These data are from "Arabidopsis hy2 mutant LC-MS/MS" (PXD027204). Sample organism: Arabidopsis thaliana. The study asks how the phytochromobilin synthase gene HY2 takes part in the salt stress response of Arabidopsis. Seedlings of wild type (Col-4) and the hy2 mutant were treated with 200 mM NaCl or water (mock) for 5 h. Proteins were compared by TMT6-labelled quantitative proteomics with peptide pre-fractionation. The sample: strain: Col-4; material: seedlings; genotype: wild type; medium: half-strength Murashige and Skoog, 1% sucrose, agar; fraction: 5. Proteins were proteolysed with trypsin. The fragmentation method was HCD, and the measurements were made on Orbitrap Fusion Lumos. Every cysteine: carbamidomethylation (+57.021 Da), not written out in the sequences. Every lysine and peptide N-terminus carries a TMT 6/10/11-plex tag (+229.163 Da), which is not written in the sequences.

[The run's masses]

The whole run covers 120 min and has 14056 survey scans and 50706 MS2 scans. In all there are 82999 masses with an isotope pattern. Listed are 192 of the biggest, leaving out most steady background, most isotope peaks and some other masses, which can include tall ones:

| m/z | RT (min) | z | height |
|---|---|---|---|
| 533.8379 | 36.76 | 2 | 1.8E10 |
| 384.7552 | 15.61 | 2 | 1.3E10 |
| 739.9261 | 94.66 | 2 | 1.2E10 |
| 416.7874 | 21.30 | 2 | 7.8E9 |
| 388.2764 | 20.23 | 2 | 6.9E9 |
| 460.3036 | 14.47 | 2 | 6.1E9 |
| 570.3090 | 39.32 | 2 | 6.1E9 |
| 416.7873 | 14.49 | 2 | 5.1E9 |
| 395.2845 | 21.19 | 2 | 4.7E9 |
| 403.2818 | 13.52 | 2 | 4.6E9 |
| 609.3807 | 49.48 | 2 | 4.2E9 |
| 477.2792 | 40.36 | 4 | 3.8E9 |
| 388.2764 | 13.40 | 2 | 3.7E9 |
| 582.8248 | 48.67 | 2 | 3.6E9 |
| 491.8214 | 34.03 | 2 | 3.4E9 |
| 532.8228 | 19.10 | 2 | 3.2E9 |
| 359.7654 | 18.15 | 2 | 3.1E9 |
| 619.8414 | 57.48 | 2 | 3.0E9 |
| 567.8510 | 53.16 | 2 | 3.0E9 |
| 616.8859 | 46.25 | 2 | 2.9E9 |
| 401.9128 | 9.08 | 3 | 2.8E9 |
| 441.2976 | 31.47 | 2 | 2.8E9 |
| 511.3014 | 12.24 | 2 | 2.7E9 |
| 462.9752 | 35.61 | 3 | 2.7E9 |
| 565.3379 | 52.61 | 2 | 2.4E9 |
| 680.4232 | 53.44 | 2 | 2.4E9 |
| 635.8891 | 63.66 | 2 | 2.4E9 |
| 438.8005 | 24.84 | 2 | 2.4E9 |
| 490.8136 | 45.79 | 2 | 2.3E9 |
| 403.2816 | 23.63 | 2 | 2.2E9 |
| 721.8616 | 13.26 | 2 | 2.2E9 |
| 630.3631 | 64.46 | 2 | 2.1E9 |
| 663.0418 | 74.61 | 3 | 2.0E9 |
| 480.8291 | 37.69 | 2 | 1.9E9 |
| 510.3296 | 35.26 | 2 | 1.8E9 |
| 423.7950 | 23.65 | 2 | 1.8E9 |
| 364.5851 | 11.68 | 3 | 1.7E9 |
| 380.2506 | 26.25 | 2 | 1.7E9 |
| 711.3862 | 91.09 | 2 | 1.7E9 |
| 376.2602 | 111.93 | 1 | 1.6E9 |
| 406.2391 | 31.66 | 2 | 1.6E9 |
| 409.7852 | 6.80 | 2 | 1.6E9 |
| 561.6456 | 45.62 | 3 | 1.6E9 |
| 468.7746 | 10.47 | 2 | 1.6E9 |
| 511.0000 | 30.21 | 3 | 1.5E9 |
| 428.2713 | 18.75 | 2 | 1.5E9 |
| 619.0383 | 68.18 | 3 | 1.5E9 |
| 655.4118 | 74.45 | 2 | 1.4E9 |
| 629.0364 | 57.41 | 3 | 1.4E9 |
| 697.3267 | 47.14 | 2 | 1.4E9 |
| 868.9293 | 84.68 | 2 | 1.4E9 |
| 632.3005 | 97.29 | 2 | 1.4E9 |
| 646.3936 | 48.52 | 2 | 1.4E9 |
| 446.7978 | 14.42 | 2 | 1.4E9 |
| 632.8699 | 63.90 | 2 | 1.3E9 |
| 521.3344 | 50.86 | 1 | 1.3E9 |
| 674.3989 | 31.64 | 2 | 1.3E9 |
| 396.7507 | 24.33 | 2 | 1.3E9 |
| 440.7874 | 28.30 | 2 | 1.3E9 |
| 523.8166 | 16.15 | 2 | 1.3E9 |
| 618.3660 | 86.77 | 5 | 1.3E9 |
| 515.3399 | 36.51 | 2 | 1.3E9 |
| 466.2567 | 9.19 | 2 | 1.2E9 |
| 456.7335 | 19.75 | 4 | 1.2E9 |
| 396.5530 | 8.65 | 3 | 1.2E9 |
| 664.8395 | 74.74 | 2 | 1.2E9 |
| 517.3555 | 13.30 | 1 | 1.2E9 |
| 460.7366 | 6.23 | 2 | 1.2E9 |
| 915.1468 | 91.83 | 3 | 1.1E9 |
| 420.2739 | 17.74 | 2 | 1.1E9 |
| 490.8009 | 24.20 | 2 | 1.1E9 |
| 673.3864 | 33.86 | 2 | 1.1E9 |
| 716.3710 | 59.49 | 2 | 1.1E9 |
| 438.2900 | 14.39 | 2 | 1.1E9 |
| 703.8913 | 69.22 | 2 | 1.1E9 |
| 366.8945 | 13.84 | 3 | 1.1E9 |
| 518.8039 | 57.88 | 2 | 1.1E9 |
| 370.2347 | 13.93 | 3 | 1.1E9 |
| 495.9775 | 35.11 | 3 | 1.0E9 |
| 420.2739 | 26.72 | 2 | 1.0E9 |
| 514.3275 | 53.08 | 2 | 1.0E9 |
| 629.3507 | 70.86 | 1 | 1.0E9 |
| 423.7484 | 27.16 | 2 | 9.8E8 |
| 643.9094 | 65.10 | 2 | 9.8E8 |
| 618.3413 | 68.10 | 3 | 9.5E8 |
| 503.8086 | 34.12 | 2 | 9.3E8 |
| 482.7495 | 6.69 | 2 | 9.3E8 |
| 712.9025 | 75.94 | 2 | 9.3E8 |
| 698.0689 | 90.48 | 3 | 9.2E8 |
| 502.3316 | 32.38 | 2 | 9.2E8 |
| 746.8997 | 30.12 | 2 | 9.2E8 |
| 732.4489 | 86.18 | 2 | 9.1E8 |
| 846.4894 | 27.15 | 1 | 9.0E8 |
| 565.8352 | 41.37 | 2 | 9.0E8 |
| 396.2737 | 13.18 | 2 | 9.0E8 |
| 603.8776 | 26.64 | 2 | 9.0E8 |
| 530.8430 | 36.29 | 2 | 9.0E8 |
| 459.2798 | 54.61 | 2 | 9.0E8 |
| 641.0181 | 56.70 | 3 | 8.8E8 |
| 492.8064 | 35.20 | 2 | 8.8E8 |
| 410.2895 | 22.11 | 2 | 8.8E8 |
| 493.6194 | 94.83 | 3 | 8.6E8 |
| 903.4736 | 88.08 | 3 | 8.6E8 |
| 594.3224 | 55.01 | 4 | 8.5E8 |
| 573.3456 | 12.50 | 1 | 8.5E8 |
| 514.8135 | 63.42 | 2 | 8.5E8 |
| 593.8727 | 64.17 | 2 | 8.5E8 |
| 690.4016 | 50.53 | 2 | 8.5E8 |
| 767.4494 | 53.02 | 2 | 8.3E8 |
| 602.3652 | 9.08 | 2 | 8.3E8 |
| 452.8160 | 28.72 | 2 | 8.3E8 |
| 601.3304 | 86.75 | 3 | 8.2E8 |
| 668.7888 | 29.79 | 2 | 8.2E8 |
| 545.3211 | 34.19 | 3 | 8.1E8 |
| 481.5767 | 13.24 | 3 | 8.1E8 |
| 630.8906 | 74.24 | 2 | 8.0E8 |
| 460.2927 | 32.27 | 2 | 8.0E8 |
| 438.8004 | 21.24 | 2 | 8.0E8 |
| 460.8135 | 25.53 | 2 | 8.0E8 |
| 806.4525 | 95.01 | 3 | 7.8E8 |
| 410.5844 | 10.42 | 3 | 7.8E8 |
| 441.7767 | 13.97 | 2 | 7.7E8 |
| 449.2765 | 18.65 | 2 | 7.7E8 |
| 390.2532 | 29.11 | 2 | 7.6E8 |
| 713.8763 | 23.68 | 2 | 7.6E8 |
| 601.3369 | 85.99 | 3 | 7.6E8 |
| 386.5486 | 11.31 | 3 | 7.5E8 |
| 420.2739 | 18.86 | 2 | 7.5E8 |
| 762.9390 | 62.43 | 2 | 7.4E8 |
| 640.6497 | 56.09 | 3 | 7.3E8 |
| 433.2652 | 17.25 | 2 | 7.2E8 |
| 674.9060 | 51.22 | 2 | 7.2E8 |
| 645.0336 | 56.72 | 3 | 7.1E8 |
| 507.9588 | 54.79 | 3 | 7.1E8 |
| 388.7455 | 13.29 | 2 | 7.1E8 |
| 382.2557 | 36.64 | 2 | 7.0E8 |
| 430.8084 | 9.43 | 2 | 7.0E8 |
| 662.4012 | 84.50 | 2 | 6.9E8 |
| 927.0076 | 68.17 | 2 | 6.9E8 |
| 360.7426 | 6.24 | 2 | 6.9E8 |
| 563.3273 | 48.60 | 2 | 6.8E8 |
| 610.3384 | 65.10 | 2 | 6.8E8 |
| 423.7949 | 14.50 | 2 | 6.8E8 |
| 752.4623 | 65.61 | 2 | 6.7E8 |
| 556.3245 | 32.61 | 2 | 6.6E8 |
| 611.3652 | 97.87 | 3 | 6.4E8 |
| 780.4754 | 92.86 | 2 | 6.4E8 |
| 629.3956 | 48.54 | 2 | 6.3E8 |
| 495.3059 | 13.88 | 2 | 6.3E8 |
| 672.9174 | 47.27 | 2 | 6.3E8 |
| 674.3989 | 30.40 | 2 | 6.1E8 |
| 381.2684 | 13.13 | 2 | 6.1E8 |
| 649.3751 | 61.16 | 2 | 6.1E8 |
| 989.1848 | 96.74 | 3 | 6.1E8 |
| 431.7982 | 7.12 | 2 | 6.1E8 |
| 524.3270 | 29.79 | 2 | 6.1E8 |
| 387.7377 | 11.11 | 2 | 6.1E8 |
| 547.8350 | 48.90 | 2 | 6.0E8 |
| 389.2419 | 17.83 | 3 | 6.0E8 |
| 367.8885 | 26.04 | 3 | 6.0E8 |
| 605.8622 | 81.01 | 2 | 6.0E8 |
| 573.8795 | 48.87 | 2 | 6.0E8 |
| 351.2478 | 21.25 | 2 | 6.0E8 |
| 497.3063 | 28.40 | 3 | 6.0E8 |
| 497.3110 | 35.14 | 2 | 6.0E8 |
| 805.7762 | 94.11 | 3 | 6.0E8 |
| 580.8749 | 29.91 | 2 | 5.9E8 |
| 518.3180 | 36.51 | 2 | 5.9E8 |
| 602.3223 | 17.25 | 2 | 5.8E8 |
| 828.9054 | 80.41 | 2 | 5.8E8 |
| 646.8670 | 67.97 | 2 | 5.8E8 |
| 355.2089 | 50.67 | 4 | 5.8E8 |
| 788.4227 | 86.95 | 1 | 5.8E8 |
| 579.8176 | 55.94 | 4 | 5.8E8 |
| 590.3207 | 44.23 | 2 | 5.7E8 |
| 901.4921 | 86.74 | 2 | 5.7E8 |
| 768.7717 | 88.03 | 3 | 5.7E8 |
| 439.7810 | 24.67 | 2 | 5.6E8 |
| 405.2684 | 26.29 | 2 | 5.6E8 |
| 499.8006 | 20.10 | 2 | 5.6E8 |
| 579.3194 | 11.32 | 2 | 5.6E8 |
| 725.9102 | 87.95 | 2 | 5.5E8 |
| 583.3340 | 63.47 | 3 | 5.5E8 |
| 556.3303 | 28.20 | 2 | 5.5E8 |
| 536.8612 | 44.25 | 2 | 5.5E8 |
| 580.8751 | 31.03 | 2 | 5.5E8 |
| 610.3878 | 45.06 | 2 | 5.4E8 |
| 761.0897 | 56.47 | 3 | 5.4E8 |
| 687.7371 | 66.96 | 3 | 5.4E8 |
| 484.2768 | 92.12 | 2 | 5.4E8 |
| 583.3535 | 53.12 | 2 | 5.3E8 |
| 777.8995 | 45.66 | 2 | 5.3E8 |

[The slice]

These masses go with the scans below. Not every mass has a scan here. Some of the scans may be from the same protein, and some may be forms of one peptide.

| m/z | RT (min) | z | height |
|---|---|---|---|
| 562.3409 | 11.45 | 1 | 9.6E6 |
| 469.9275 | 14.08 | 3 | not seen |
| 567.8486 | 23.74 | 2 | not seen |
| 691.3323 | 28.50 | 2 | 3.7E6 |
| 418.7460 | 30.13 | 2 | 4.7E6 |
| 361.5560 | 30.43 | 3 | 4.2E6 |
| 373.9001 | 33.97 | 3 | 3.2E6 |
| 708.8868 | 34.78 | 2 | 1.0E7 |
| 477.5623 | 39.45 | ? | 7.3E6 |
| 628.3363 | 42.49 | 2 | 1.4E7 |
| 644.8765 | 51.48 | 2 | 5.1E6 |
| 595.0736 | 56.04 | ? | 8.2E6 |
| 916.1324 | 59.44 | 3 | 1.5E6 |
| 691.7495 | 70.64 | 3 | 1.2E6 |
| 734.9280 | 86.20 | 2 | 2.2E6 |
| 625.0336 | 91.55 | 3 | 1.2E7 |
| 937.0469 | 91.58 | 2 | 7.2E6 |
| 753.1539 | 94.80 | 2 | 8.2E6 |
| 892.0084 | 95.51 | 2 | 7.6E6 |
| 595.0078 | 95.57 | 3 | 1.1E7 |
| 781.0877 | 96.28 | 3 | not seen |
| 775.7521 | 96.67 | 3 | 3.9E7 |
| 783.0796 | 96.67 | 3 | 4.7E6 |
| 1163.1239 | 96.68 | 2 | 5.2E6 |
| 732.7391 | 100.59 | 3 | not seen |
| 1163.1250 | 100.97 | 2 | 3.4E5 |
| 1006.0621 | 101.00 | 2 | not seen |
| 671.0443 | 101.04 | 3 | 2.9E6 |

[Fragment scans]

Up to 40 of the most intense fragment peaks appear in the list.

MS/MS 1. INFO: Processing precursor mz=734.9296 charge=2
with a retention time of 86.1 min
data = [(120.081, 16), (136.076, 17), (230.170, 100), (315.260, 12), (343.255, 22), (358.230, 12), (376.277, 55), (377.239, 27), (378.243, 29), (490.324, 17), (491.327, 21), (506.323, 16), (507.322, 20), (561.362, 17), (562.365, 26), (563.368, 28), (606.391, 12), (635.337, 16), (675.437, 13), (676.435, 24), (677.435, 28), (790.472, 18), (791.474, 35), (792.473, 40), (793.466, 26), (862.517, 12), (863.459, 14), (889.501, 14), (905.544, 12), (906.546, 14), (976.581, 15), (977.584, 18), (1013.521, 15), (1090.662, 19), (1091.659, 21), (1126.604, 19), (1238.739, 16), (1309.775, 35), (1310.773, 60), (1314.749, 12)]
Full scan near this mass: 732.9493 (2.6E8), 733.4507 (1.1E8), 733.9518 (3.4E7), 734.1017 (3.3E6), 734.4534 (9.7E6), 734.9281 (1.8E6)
Interpretation: ILYDEVMK
Probability: 0.99
Could also be: none
Source protein: Transketolase-2, chloroplastic (TKL-2, F4IW47)
Assigned peaks: 136.076: Y immonium; 230.170: tag ion; 315.260: a1; 343.255: b1; 376.277: y1; 507.322: y2; 606.391: y3; 1013.521: y6; 1126.604: y7

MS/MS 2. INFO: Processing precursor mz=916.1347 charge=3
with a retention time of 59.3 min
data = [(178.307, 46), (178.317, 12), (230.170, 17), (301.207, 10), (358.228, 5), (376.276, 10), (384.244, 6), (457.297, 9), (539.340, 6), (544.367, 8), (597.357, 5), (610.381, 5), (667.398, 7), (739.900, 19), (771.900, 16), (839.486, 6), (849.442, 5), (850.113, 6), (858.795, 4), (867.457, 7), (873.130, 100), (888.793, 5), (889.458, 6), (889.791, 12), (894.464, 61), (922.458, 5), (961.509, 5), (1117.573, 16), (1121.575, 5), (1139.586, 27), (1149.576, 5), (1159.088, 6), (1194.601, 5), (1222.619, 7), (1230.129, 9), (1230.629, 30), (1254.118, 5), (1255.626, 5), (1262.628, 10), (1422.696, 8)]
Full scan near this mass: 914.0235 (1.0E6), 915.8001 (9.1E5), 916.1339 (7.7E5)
Interpretation: AMPNIMMFRPADGNETAGAYK with an M+3 precursor
Probability: 0.90
Could also be: none
Source protein: Transketolase-2, chloroplastic (TKL-2, F4IW47)
Assigned peaks: 230.170: tag ion; 301.207: b1; 376.276: y1; 539.340: y2; 610.381: y3; 667.398: y4; 839.486: y6; 1121.575: y9-H2O; 1139.586: y9; 1422.696: y12

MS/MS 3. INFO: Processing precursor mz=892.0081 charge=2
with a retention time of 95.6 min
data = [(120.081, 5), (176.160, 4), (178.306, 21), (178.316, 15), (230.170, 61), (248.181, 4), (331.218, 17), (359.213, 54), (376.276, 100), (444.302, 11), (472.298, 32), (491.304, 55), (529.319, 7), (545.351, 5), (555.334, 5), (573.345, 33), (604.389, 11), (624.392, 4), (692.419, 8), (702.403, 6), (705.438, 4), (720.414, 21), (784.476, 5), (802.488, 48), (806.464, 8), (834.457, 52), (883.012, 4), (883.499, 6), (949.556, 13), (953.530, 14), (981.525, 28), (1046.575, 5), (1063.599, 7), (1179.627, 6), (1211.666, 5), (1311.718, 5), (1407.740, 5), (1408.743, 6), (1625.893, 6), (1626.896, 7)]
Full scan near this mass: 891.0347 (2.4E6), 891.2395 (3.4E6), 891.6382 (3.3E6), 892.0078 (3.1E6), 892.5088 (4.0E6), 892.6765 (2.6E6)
Interpretation: EITFNFPTIDK
Probability: 0.99
Could also be: none
Source protein: Ribulose bisphosphate carboxylase large chain (rbcL, O03042)
Assigned peaks: 120.081: F immonium; 230.170: tag ion; 331.218: a1; 359.213: b1; 376.276: y1; 444.302: a2; 472.298: b2; 491.304: y2; 545.351: a3; 555.334: b3-H2O; 573.345: b3; 604.389: y3; 692.419: a4; 702.403: b4-H2O; 705.438: y4; 720.414: b4; 784.476: y5-H2O; 802.488: y5; 806.464: a5; 834.457: b5; 883.499: precursor-NH3++; 949.556: y6; 953.530: a6; 981.525: b6; 1046.575: y7-NH3; 1063.599: y7; 1179.627: b8; 1311.718: y9; 1407.740: b10; 1408.743: b10 13C

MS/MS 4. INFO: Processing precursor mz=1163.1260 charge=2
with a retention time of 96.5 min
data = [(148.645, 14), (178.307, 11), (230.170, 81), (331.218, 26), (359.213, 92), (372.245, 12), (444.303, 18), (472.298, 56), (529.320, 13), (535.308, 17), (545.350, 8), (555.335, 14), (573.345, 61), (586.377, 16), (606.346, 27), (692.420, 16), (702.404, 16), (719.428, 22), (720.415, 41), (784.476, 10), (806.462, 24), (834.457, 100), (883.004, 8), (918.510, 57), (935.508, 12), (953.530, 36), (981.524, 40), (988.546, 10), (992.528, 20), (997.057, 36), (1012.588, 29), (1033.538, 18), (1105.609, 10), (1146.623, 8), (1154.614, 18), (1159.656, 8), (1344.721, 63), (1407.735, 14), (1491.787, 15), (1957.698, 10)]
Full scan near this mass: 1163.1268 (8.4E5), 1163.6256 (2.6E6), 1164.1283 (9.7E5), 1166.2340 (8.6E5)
Compared with scan 3, this peptide measures about 542.24 Da heavier. The peaks in common include scan 3's b1, b2, b3, b4, b5, b6 and b10. Moved by the same mass: scan 3's y1 to 918.510 (y6 here), y2 to 1033.538 (y7 here), y3 to 1146.623 (y8 here), y5 to 1344.721 (y10 here), y6 to 1491.787 (y11 here).
Interpretation: EITFNFPTIDKLDGQE
Probability: 0.99
Could also be: none
Source protein: Ribulose bisphosphate carboxylase large chain (rbcL, O03042)
Assigned peaks: 230.170: tag ion; 331.218: a1; 359.213: b1; 444.303: a2; 472.298: b2; 545.350: a3; 555.335: b3-H2O; 573.345: b3; 586.377: int. IDK; 692.420: a4; 702.404: b4-H2O; 720.415: b4; 784.476: int. PTIDK; 806.462: a5; 834.457: b5; 883.004: b11++; 918.510: y6; 953.530: a6; 981.524: b6; 988.546: b13-NH3++; 997.057: b13++; 1033.538: y7; 1146.623: y8; 1154.614: precursor-NH3++; 1344.721: y10; 1407.735: b10; 1491.787: y11

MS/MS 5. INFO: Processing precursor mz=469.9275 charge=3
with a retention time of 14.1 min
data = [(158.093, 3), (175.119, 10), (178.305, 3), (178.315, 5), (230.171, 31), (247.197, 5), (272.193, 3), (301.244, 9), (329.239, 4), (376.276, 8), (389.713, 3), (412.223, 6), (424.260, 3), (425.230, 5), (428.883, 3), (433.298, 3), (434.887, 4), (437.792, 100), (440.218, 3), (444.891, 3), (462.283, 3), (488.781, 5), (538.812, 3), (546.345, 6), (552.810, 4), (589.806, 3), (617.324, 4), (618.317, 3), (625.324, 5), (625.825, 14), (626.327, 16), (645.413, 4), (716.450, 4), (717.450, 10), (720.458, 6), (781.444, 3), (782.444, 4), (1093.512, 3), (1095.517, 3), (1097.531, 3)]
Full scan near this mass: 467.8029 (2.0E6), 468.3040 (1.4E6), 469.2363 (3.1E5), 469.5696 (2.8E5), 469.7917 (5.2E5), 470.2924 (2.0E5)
Interpretation: MKEEQER
Probability: 0.75
Could also be: MEEKQER (0.15)
Source protein: Putative glutamine amidotransferase GAT1_2.1 (GAT1_2.1, Q8H0Z4), if the peptide is right
Assigned peaks for the leading candidate: 158.093: y1-NH3; 175.119: y1; 230.171: tag ion; 424.260: b3++; 488.781: b4++; 552.810: b5++

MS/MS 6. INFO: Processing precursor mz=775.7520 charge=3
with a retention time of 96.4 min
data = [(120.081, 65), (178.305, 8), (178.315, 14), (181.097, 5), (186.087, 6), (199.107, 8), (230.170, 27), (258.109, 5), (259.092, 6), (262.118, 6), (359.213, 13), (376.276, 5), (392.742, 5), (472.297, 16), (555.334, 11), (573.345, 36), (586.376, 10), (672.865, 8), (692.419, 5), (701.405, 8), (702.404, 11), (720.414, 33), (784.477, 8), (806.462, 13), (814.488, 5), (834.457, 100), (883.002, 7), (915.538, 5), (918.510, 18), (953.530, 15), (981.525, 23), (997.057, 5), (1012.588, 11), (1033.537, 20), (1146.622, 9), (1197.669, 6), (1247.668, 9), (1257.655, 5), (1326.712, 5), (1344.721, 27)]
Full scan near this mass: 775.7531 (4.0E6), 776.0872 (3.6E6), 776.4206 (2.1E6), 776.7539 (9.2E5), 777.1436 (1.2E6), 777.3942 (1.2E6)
Same neutral mass as scan 4, at another charge and at about the same time. Shared peaks include that scan's b5, b6, b11++, b13++, y6, y7, y8 and y10.
Interpretation: EITFNFPTIDKLDGQE
Probability: 0.99
Could also be: none
Source protein: Ribulose bisphosphate carboxylase large chain (rbcL, O03042)
Assigned peaks: 120.081: F immonium; 181.097: int. PT-H2O; 186.087: int. GQ; 199.107: int. PT; 230.170: tag ion; 258.109: y2-H2O; 259.092: y2-NH3; 262.118: int. FN; 359.213: b1; 472.297: b2; 555.334: b3-H2O; 573.345: b3; 586.376: int. IDK; 672.865: y10++; 692.419: a4; 701.405: int. DKLD; 702.404: b4-H2O; 720.414: b4; 784.477: int. PTIDK; 806.462: a5; 834.457: b5; 883.002: b11++; 918.510: y6; 953.530: a6; 981.525: b6; 997.057: b13++; 1033.537: y7; 1146.622: y8; 1247.668: y9; 1326.712: y10-H2O; 1344.721: y10

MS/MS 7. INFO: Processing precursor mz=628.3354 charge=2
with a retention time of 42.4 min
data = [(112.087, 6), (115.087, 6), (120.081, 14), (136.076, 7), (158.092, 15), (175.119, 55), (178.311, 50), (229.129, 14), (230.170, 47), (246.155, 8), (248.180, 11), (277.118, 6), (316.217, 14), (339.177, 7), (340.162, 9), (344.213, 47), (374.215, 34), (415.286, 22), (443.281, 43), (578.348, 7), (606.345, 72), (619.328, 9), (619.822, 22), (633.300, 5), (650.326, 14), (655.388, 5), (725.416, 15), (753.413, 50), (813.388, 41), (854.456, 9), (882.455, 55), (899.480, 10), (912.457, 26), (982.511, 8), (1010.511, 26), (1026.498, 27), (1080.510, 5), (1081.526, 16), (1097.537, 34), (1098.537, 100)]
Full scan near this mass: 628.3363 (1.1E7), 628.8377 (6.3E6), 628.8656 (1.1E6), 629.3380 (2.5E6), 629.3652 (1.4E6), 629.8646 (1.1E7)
Interpretation: NVYFEQAR
Probability: 0.99
Could also be: none
Source protein: Polyadenylate-binding protein-interacting protein 7 (CID7, O64843)
Assigned peaks: 112.087: R-NH3 immonium; 120.081: F immonium; 136.076: Y immonium; 158.092: y1-NH3; 175.119: y1; 229.129: y2-NH3; 230.170: tag ion; 246.155: y2; 277.118: int. FE; 316.217: a1; 344.213: b1; 374.215: y3; 415.286: a2; 443.281: b2; 578.348: a3; 606.345: b3; 619.328: precursor-H2O++; 619.822: precursor-NH3++; 633.300: y5-NH3; 650.326: y5; 725.416: a4; 753.413: b4; 813.388: y6; 854.456: a5; 882.455: b5; 912.457: y7; 1010.511: b6

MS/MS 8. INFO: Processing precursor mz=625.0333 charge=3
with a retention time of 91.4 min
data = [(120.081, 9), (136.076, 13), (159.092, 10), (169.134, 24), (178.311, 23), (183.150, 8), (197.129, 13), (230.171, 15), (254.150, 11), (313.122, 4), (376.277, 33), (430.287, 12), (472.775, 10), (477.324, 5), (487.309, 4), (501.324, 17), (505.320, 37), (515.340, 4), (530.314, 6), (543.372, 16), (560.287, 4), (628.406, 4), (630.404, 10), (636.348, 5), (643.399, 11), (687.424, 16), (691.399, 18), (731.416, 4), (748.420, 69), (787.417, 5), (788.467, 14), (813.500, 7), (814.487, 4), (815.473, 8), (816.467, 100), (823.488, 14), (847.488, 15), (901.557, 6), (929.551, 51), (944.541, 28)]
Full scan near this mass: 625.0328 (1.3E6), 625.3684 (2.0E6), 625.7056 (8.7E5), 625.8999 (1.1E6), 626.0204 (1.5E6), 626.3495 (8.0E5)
Interpretation: SIISGELPVGWEK
Probability: 0.99
Could also be: none
Source protein: Transketolase-2, chloroplastic (TKL-2, F4IW47)
Assigned peaks: 159.092: W immonium; 169.134: int. PV-CO; 197.129: int. PV; 230.171: tag ion; 254.150: int. PVG; 376.277: y1; 430.287: b2; 472.775: y6++; 487.309: y2-H2O; 505.320: y2; 543.372: b3; 630.404: b4; 687.424: b5; 691.399: y3; 748.420: y4; 788.467: a6; 816.467: b6; 847.488: y5; 901.557: a7; 929.551: b7; 944.541: y6

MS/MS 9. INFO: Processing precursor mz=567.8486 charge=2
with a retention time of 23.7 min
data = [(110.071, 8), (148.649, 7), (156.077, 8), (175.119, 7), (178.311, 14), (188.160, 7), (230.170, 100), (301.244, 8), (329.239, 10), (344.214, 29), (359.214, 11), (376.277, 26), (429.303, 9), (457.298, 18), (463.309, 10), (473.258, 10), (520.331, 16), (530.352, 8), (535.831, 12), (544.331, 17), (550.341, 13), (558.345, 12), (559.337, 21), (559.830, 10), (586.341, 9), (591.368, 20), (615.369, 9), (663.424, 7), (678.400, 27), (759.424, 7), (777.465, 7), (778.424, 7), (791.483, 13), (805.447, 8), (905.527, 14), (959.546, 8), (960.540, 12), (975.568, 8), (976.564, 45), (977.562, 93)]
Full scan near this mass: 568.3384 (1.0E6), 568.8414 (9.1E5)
Interpretation: NLSAGSK
Probability: 0.99
Could also be: none
Source protein: Elongation factor-like 1 (At3g22980, A0A654F9U8)
Assigned peaks: 230.170: tag ion; 344.214: b1; 376.277: y1; 429.303: a2; 457.298: b2; 463.309: y2; 520.331: y3; 544.331: b3; 559.337: precursor-NH3++; 591.368: y4; 615.369: b4; 678.400: y5; 759.424: b6; 791.483: y6

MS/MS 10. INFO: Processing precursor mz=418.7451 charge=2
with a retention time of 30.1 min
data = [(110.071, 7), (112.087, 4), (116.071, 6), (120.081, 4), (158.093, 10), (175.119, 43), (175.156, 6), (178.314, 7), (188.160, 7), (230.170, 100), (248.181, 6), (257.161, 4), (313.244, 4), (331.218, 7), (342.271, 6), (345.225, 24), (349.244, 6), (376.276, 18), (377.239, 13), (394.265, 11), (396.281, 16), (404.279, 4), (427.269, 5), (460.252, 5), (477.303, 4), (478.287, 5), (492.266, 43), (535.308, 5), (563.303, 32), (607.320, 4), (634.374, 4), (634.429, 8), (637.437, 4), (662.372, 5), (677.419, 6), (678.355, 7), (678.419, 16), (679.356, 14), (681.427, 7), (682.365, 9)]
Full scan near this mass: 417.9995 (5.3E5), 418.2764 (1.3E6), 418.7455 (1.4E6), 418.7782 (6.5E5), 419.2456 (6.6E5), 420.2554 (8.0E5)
Interpretation: unassigned

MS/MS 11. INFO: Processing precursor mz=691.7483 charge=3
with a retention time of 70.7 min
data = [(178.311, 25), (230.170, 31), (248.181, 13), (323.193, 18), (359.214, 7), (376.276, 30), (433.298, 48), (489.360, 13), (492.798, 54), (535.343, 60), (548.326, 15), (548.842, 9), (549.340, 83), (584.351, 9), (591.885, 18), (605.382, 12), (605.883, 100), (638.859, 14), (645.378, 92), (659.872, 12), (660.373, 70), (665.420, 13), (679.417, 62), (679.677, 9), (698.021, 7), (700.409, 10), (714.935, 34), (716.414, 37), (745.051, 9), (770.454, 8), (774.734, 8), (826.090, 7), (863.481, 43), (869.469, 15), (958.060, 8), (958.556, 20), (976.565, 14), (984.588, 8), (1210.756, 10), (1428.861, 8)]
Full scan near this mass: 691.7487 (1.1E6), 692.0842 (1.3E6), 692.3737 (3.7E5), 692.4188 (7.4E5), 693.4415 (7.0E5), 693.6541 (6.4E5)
Interpretation: EKGPNILFAPDGK
Probability: 0.99
Could also be: none
Source protein: Elongation factor-like 1 (At3g22980, A0A654F9U8)
Assigned peaks: 230.170: tag ion; 323.193: y4++; 359.214: b1; 376.276: y1; 433.298: y2; 492.798: b5++; 548.326: y3; 549.340: b6++; 605.883: b7++; 645.378: y4; 679.417: b8++; 714.935: b9++; 716.414: y5; 863.481: y6; 958.556: y7-H2O; 976.565: y7; 984.588: b5; 1210.756: b7; 1428.861: b9

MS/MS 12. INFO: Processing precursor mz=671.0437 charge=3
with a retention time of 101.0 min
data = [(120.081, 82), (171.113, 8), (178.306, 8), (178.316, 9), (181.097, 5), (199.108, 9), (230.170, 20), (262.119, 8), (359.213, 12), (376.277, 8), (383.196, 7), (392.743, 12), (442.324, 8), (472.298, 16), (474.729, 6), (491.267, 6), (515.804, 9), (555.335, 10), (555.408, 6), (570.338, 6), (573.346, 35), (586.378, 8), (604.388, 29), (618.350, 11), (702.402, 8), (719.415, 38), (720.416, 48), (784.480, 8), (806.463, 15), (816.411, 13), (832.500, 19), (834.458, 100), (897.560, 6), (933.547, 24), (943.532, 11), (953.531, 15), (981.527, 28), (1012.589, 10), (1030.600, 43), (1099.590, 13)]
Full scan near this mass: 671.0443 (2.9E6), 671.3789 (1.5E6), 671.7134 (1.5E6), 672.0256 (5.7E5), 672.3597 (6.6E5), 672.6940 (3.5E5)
Relative to scan 3, the neutral mass is about 228.11 Da heavier. The peaks in common include scan 3's b1, b2, b3, b4, b5 and b6. Moved by the same mass: that scan's y1 to 604.388 (y3 here), y2 to 719.415 (y4 here), y3 to 832.500 (y5 here), y4 to 933.547 (y6 here), y5 to 1030.600 (y7 here).
Interpretation: EITFNFPTIDKLD
Probability: 0.99
Could also be: none
Source protein: Ribulose bisphosphate carboxylase large chain (rbcL, O03042)
Assigned peaks: 120.081: F immonium; 171.113: int. PT-CO; 181.097: int. PT-H2O; 199.108: int. PT; 230.170: tag ion; 262.119: int. FN; 359.213: b1; 472.298: b2; 515.804: y7++; 555.335: b3-H2O; 573.346: b3; 586.378: y3-H2O; 604.388: y3; 702.402: b4-H2O; 719.415: y4; 720.416: b4; 784.480: int. PTIDK; 806.463: a5; 832.500: y5; 834.458: b5; 897.560: int. PTIDKL; 933.547: y6; 953.531: a6; 981.527: b6; 1012.589: y7-H2O; 1030.600: y7

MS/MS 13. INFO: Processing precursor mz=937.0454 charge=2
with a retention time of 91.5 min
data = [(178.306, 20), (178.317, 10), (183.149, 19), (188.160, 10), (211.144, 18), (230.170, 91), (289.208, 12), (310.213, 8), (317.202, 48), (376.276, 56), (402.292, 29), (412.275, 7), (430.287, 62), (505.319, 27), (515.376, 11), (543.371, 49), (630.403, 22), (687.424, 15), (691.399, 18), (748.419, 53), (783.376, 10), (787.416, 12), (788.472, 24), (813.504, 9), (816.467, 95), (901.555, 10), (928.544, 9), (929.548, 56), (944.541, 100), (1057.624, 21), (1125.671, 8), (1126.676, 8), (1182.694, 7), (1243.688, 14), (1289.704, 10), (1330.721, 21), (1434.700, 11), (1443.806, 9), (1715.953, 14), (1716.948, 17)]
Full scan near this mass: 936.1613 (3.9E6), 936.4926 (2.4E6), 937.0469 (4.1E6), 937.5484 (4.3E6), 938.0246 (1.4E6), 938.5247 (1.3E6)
Same neutral mass as scan 8, at another charge and at about the same time. The peaks in common include scan 8's b5, b6, b7, y1, y2, y3, y4 and y6.
Interpretation: SIISGELPVGWEK
Probability: 0.99
Could also be: none
Source protein: Transketolase-2, chloroplastic (TKL-2, F4IW47)
Assigned peaks: 183.149: int. LP-CO; 211.144: int. LP; 230.170: tag ion; 289.208: a1; 310.213: int. LPV; 317.202: b1; 376.276: y1; 402.292: a2; 412.275: b2-H2O; 430.287: b2; 505.319: y2; 515.376: a3; 543.371: b3; 630.403: b4; 687.424: b5; 691.399: y3; 748.419: y4; 788.472: a6; 816.467: b6; 901.555: a7; 929.548: b7; 944.541: y6; 1057.624: y7; 1125.671: b9; 1126.676: b9 13C; 1182.694: b10; 1243.688: y9; 1330.721: y10; 1443.806: y11

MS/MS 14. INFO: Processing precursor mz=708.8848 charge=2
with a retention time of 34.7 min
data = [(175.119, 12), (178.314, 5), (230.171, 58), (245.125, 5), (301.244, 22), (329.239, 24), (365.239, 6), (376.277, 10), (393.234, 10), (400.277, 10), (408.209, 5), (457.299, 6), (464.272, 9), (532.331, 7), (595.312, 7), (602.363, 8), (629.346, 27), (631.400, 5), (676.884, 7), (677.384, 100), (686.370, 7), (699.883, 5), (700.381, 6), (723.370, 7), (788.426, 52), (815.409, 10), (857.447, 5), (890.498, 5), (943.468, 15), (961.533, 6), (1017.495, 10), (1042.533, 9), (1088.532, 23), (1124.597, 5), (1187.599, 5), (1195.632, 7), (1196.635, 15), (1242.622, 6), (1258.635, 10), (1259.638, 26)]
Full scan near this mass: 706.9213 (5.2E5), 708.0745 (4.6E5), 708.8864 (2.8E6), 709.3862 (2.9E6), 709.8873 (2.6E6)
Interpretation: VAGGN[+0.9840]GEQVLSR
Probability: 0.99
Could also be: none
Source protein: Callose synthase 9 (CALS9, Q9SFU6) (or a close relative)
Assigned peaks: 175.119: y1; 230.171: tag ion; 245.125: y2-NH3; 301.244: a1; 329.239: b1; 400.277: b2; 457.299: b3; 602.363: y5; 629.346: b5; 686.370: b6; 699.883: precursor-H2O++; 700.381: precursor-H2O++ 13C; 788.426: y7; 815.409: b7; 943.468: b8; 1017.495: y10; 1042.533: b9; 1088.532: y11

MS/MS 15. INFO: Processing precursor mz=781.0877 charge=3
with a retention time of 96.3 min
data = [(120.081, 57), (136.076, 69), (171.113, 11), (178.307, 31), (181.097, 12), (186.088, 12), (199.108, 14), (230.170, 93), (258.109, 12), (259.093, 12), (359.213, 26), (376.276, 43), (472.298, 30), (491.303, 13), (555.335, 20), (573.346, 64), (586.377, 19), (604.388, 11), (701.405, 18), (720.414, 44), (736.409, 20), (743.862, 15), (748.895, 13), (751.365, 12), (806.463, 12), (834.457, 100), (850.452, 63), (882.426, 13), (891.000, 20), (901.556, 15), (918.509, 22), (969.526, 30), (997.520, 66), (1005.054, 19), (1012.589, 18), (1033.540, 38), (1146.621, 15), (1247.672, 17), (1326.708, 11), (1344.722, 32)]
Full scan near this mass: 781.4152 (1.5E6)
Interpretation: not identified

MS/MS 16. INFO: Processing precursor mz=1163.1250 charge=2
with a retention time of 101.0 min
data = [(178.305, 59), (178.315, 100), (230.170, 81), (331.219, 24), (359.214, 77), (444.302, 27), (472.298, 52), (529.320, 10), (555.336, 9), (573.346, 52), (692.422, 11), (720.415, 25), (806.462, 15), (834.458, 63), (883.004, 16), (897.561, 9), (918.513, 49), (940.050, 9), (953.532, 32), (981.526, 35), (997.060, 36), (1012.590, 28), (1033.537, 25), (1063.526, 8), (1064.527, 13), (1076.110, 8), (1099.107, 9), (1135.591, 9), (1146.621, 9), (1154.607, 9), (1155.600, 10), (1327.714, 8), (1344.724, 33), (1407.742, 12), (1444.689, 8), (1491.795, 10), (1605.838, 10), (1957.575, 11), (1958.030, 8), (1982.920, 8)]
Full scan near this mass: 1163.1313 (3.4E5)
Same neutral mass as scan 6, in a different charge state, but 5 min later. Shared peaks include scan 6's b5, b6, b11++, b13++, y6, y7, y8 and y10.
Interpretation: EITFNFPTIDKLDGQE
Probability: 0.99
Could also be: none
Source protein: Ribulose bisphosphate carboxylase large chain (rbcL, O03042)
Assigned peaks: 230.170: tag ion; 331.219: a1; 359.214: b1; 444.302: a2; 472.298: b2; 555.336: b3-H2O; 573.346: b3; 692.422: a4; 720.415: b4; 806.462: a5; 834.458: b5; 883.004: b11++; 897.561: int. PTIDKL; 918.513: y6; 953.532: a6; 981.526: b6; 997.060: b13++; 1033.537: y7; 1146.621: y8; 1154.607: precursor-NH3++; 1344.724: y10; 1407.742: b10; 1491.795: y11; 1605.838: y12

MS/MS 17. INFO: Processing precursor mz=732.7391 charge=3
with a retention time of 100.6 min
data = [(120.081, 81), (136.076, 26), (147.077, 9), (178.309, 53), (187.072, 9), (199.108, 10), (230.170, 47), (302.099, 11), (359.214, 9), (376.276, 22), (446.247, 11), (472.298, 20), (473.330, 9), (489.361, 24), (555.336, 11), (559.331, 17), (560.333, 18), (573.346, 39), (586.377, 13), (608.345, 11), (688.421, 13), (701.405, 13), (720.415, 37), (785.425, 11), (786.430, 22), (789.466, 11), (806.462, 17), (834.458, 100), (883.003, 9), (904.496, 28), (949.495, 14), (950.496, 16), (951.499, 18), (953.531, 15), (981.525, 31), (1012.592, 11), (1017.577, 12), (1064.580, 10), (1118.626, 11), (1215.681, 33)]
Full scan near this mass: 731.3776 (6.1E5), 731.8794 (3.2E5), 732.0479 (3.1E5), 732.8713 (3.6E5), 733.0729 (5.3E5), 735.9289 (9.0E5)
Compared with scan 6, this peptide measures about 129.04 Da lighter. The peaks in common include scan 6's b1, b2, b3, b4, b5, b6 and b11++. Moved by the same mass: scan 6's y6 to 789.466 (y5 here), y7 to 904.496 (y6 here), y8 to 1017.577 (y7 here), y9 to 1118.626 (y8 here), y10 to 1215.681 (y9 here).
Interpretation: EITFNFPTIDKLDGQ
Probability: 0.99
Could also be: none
Source protein: Ribulose bisphosphate carboxylase large chain (rbcL, O03042)
Assigned peaks: 120.081: F immonium; 147.077: y1; 187.072: y2-NH3; 199.108: int. PT; 230.170: tag ion; 302.099: y3-NH3; 359.214: b1; 472.298: b2; 555.336: b3-H2O; 573.346: b3; 586.377: int. IDK; 608.345: y9++; 701.405: int. DKLD; 720.415: b4; 789.466: y5; 806.462: a5; 834.458: b5; 883.003: b11++; 904.496: y6; 953.531: a6; 981.525: b6; 1017.577: y7; 1118.626: y8; 1215.681: y9

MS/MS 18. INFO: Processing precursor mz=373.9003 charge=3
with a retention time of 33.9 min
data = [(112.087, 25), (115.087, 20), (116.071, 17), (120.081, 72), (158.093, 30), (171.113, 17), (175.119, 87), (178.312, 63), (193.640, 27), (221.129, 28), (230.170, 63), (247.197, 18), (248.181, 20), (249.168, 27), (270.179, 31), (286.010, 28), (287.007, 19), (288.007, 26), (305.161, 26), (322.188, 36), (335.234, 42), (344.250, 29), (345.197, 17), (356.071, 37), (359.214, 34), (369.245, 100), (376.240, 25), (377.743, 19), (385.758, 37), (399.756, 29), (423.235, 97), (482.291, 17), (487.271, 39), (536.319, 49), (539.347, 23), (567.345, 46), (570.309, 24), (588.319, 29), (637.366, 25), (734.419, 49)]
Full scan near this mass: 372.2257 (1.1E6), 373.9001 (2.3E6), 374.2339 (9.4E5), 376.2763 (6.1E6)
Interpretation: RPTLTFR
Probability: 0.99
Could also be: none
Source protein: L-type lectin-domain containing receptor kinase S.1 (LECRKS1, Q9M9E0)
Assigned peaks: 112.087: R-NH3 immonium; 120.081: F immonium; 158.093: y1-NH3; 175.119: y1; 193.640: b1++; 230.170: tag ion; 305.161: y2-NH3; 322.188: y2; 399.756: b5++; 423.235: y3; 536.319: y4; 567.345: b3-NH3; 637.366: y5; 734.419: y6

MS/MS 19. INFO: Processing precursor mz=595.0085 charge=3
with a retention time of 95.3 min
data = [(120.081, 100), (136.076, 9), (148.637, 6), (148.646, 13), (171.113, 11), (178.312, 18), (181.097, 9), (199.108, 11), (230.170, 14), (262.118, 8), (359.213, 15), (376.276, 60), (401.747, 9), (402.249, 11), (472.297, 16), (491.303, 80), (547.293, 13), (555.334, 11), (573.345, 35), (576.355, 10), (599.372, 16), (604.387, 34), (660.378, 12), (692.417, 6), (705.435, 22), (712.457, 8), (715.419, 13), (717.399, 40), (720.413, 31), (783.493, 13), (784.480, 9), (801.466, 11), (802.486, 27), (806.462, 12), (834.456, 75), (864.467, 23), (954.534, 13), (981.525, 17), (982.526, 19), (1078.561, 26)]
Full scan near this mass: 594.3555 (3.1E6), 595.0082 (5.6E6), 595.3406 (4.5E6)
Same neutral mass as scan 3, in a different charge state and at about the same time. The peaks in common include that scan's b4, b5, b6, y1, y2, y3, y4 and y5.
Interpretation: EITFNFPTIDK
Probability: 0.99
Could also be: none
Source protein: Ribulose bisphosphate carboxylase large chain (rbcL, O03042)
Assigned peaks: 120.081: F immonium; 171.113: int. PT-CO; 181.097: int. PT-H2O; 199.108: int. PT; 230.170: tag ion; 262.118: int. FN; 359.213: b1; 376.276: y1; 401.747: y5++; 472.297: b2; 491.303: y2; 555.334: b3-H2O; 573.345: b3; 604.387: y3; 692.417: a4; 705.435: y4; 720.413: b4; 784.480: y5-H2O; 802.486: y5; 806.462: a5; 834.456: b5; 981.525: b6; 982.526: b6 13C

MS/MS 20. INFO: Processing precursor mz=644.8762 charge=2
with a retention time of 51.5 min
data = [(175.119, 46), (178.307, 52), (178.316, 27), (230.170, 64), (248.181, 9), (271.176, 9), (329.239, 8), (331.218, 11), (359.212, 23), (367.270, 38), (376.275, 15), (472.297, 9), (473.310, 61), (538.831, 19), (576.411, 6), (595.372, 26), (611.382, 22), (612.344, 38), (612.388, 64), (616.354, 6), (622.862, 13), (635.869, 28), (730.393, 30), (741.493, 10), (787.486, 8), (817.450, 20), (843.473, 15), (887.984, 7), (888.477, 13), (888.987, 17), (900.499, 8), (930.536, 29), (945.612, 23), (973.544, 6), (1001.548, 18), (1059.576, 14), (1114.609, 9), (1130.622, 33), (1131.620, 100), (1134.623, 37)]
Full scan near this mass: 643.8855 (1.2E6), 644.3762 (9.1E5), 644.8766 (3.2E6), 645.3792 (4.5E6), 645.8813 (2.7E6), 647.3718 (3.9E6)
Interpretation: ELGSNLGTIR
Probability: 0.99
Could also be: none
Source protein: Potassium transporter 13 (POT13, Q8LPL8)
Assigned peaks: 175.119: y1; 230.170: tag ion; 271.176: y2-NH3; 331.218: a1; 359.212: b1; 472.297: b2; 616.354: b4; 635.869: precursor-H2O++; 730.393: b5; 817.450: y8; 843.473: b6; 900.499: b7; 930.536: y9; 973.544: a8; 1001.548: b8

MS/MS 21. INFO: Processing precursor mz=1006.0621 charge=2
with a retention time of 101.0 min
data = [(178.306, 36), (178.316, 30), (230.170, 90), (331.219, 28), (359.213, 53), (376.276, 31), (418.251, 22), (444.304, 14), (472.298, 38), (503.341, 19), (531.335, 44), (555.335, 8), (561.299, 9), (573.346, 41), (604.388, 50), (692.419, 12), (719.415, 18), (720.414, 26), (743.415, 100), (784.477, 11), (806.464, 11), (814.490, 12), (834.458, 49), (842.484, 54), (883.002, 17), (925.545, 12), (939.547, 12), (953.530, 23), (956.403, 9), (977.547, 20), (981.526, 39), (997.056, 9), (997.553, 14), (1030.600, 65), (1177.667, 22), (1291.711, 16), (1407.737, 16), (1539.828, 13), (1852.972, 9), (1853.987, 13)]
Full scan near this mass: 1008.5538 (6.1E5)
Same neutral mass as scan 12, in a different charge state and at about the same time. The peaks in common include scan 12's b2, b3, b4, b5, b6, y3, y4 and y7.
Interpretation: EITFNFPTIDKLD
Probability: 0.99
Could also be: none
Source protein: Ribulose bisphosphate carboxylase large chain (rbcL, O03042)
Assigned peaks: 230.170: tag ion; 331.219: a1; 359.213: b1; 444.304: a2; 472.298: b2; 555.335: b3-H2O; 573.346: b3; 604.388: y3; 692.419: a4; 719.415: y4; 720.414: b4; 784.477: int. PTIDK; 806.464: a5; 814.490: y5-H2O; 834.458: b5; 883.002: b11++; 939.547: b12++; 953.530: a6; 981.526: b6; 997.056: precursor-H2O++; 997.553: precursor-NH3++; 1030.600: y7; 1177.667: y8; 1291.711: y9; 1407.737: b10; 1539.828: y11

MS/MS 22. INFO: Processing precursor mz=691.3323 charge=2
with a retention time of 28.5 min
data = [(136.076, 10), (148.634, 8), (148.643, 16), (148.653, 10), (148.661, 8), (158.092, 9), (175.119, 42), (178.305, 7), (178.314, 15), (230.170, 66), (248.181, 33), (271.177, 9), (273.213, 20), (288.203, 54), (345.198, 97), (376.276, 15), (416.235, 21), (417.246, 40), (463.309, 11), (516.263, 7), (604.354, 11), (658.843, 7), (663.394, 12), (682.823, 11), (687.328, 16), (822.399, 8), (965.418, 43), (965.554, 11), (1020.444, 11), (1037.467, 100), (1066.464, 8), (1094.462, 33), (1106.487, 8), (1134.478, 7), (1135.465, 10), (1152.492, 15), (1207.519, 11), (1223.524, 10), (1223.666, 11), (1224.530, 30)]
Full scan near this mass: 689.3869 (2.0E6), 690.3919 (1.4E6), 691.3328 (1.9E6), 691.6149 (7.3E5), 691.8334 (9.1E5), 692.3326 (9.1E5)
Interpretation: N[+0.9840]GNNGYDEIR
Probability: 0.99
Could also be: none
Source protein: Transketolase-2, chloroplastic (TKL-2, F4IW47)
Assigned peaks: 136.076: Y immonium; 158.092: y1-NH3; 175.119: y1; 230.170: tag ion; 271.177: y2-NH3; 288.203: y2; 345.198: b1; 417.246: y3; 516.263: b3; 682.823: precursor-NH3++; 687.328: b5; 965.418: b7; 1020.444: y9-NH3; 1037.467: y9; 1066.464: a8; 1094.462: b8

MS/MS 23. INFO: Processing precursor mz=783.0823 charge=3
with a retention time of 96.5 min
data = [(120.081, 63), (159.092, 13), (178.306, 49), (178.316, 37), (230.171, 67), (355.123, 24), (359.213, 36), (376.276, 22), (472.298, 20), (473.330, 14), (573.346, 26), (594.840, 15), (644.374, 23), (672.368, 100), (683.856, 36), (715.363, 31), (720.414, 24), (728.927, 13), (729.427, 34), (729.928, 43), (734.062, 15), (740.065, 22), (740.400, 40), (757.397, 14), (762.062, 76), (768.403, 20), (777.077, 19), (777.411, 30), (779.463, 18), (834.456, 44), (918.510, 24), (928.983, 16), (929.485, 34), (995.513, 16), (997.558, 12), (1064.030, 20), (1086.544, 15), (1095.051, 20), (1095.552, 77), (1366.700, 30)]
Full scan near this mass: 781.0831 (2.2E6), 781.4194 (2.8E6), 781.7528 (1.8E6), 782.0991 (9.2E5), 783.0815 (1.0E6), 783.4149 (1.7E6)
Interpretation: EITFNFPTIDKLDGQE with a sodium ion in place of a proton (+21.982 Da) (unlocalised)
Probability: 0.40
Could also be: none
Source protein: Ribulose bisphosphate carboxylase large chain (rbcL, O03042), if the peptide is right
Assigned peaks: 120.081: F immonium; 230.171: tag ion; 355.123: y3; 359.213: b1; 472.298: b2; 573.346: b3; 683.856: y10++; 720.414: b4; 757.397: y11++; 777.077: precursor-H2O+++; 777.411: precursor-NH3+++; 834.456: b5; 1366.700: y10

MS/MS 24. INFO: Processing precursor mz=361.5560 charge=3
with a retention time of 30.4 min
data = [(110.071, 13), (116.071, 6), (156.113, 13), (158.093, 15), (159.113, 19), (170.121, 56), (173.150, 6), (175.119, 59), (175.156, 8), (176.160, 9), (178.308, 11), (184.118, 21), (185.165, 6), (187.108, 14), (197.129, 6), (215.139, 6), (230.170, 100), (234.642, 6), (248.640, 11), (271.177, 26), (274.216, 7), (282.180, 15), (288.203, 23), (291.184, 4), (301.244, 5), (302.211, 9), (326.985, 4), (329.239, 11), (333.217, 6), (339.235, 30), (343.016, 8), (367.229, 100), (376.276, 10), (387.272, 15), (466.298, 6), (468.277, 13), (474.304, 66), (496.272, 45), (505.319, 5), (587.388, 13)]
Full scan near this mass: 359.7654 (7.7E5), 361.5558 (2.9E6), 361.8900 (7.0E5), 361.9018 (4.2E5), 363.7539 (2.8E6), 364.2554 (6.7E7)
Interpretation: HELSVLR
Probability: 0.99
Could also be: none
Source protein: Polyadenylate-binding protein-interacting protein 7 (CID7, O64843)
Assigned peaks: 110.071: H immonium; 158.093: y1-NH3; 159.113: int. SV-CO; 175.119: y1; 184.118: b1++; 187.108: int. SV; 230.170: tag ion; 248.640: b2++; 271.177: y2-NH3; 288.203: y2; 339.235: a1; 367.229: b1; 387.272: y3; 468.277: a2; 474.304: y4; 496.272: b2; 587.388: y5

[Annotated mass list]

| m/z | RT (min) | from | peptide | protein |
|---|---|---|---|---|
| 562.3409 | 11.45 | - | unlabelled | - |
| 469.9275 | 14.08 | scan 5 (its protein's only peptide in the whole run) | MKEEQER (uncertain) | GAT1_2.1, if the peptide is right (rests on one peptide) |
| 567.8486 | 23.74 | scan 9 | NLSAGSK | Elongation factor-like 1 (A0A654F9U8) |
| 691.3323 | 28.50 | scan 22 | N[+0.9840]GNNGYDEIR | TKL-2 |
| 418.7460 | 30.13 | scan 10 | unlabelled | - |
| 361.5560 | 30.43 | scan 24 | HELSVLR | CID7 |
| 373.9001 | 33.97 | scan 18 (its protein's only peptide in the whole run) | RPTLTFR | LECRKS1 (rests on one peptide) |
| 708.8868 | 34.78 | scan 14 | VAGGN[+0.9840]GEQVLSR | CALS9 (or a close relative) |
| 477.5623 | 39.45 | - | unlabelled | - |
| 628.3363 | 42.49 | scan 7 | NVYFEQAR | CID7 |
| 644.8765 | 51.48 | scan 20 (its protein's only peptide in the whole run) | ELGSNLGTIR | POT13 (rests on one peptide) |
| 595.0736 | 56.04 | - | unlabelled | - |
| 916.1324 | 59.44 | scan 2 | AMPNIMMFRPADGNETAGAYK with an M+3 precursor | TKL-2 |
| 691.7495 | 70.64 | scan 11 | EKGPNILFAPDGK | Elongation factor-like 1 (A0A654F9U8) |
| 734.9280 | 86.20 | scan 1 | ILYDEVMK | TKL-2 |
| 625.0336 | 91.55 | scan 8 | SIISGELPVGWEK | TKL-2 |
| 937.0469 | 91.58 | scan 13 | SIISGELPVGWEK | TKL-2 |
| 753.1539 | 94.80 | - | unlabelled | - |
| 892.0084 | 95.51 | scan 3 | EITFNFPTIDK | rbcL |
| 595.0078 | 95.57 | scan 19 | EITFNFPTIDK | rbcL |
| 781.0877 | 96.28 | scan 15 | unlabelled | - |
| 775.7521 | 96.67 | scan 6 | EITFNFPTIDKLDGQE | rbcL |
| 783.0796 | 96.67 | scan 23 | EITFNFPTIDKLDGQE with a sodium ion in place of a proton (+21.982 Da) (unlocalised) (only a guess) | rbcL, if the peptide is right |
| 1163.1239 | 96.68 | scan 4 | EITFNFPTIDKLDGQE | rbcL |
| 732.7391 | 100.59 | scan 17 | EITFNFPTIDKLDGQ | rbcL |
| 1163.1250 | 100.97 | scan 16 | EITFNFPTIDKLDGQE | rbcL |
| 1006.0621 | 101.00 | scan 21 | EITFNFPTIDKLD | rbcL |
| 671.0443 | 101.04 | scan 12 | EITFNFPTIDKLD | rbcL |

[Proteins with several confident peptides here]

- Scans 1, 2, 8, 13 and 22: 4 peptides of Transketolase-2, chloroplastic (TKL-2, F4IW47). These scans cover residues 116-123, 295-304, 407-419 and 562-582 of its 741 residues.
- Scans 3, 4, 6, 12, 16, 17, 19 and 21: 4 peptides of Ribulose bisphosphate carboxylase large chain (rbcL, O03042). These scans cover residues 464-479 of its 479 residues. Scan 23 may belong here too.
- Scans 7 and 24: 2 peptides of Polyadenylate-binding protein-interacting protein 7 (CID7, O64843). These scans cover residues 423-430 and 501-507 of its 567 residues.
- Scans 9 and 11: 2 peptides of Elongation factor-like 1 (At3g22980, A0A654F9U8). These scans cover residues 264-270 and 744-756 of its 1015 residues.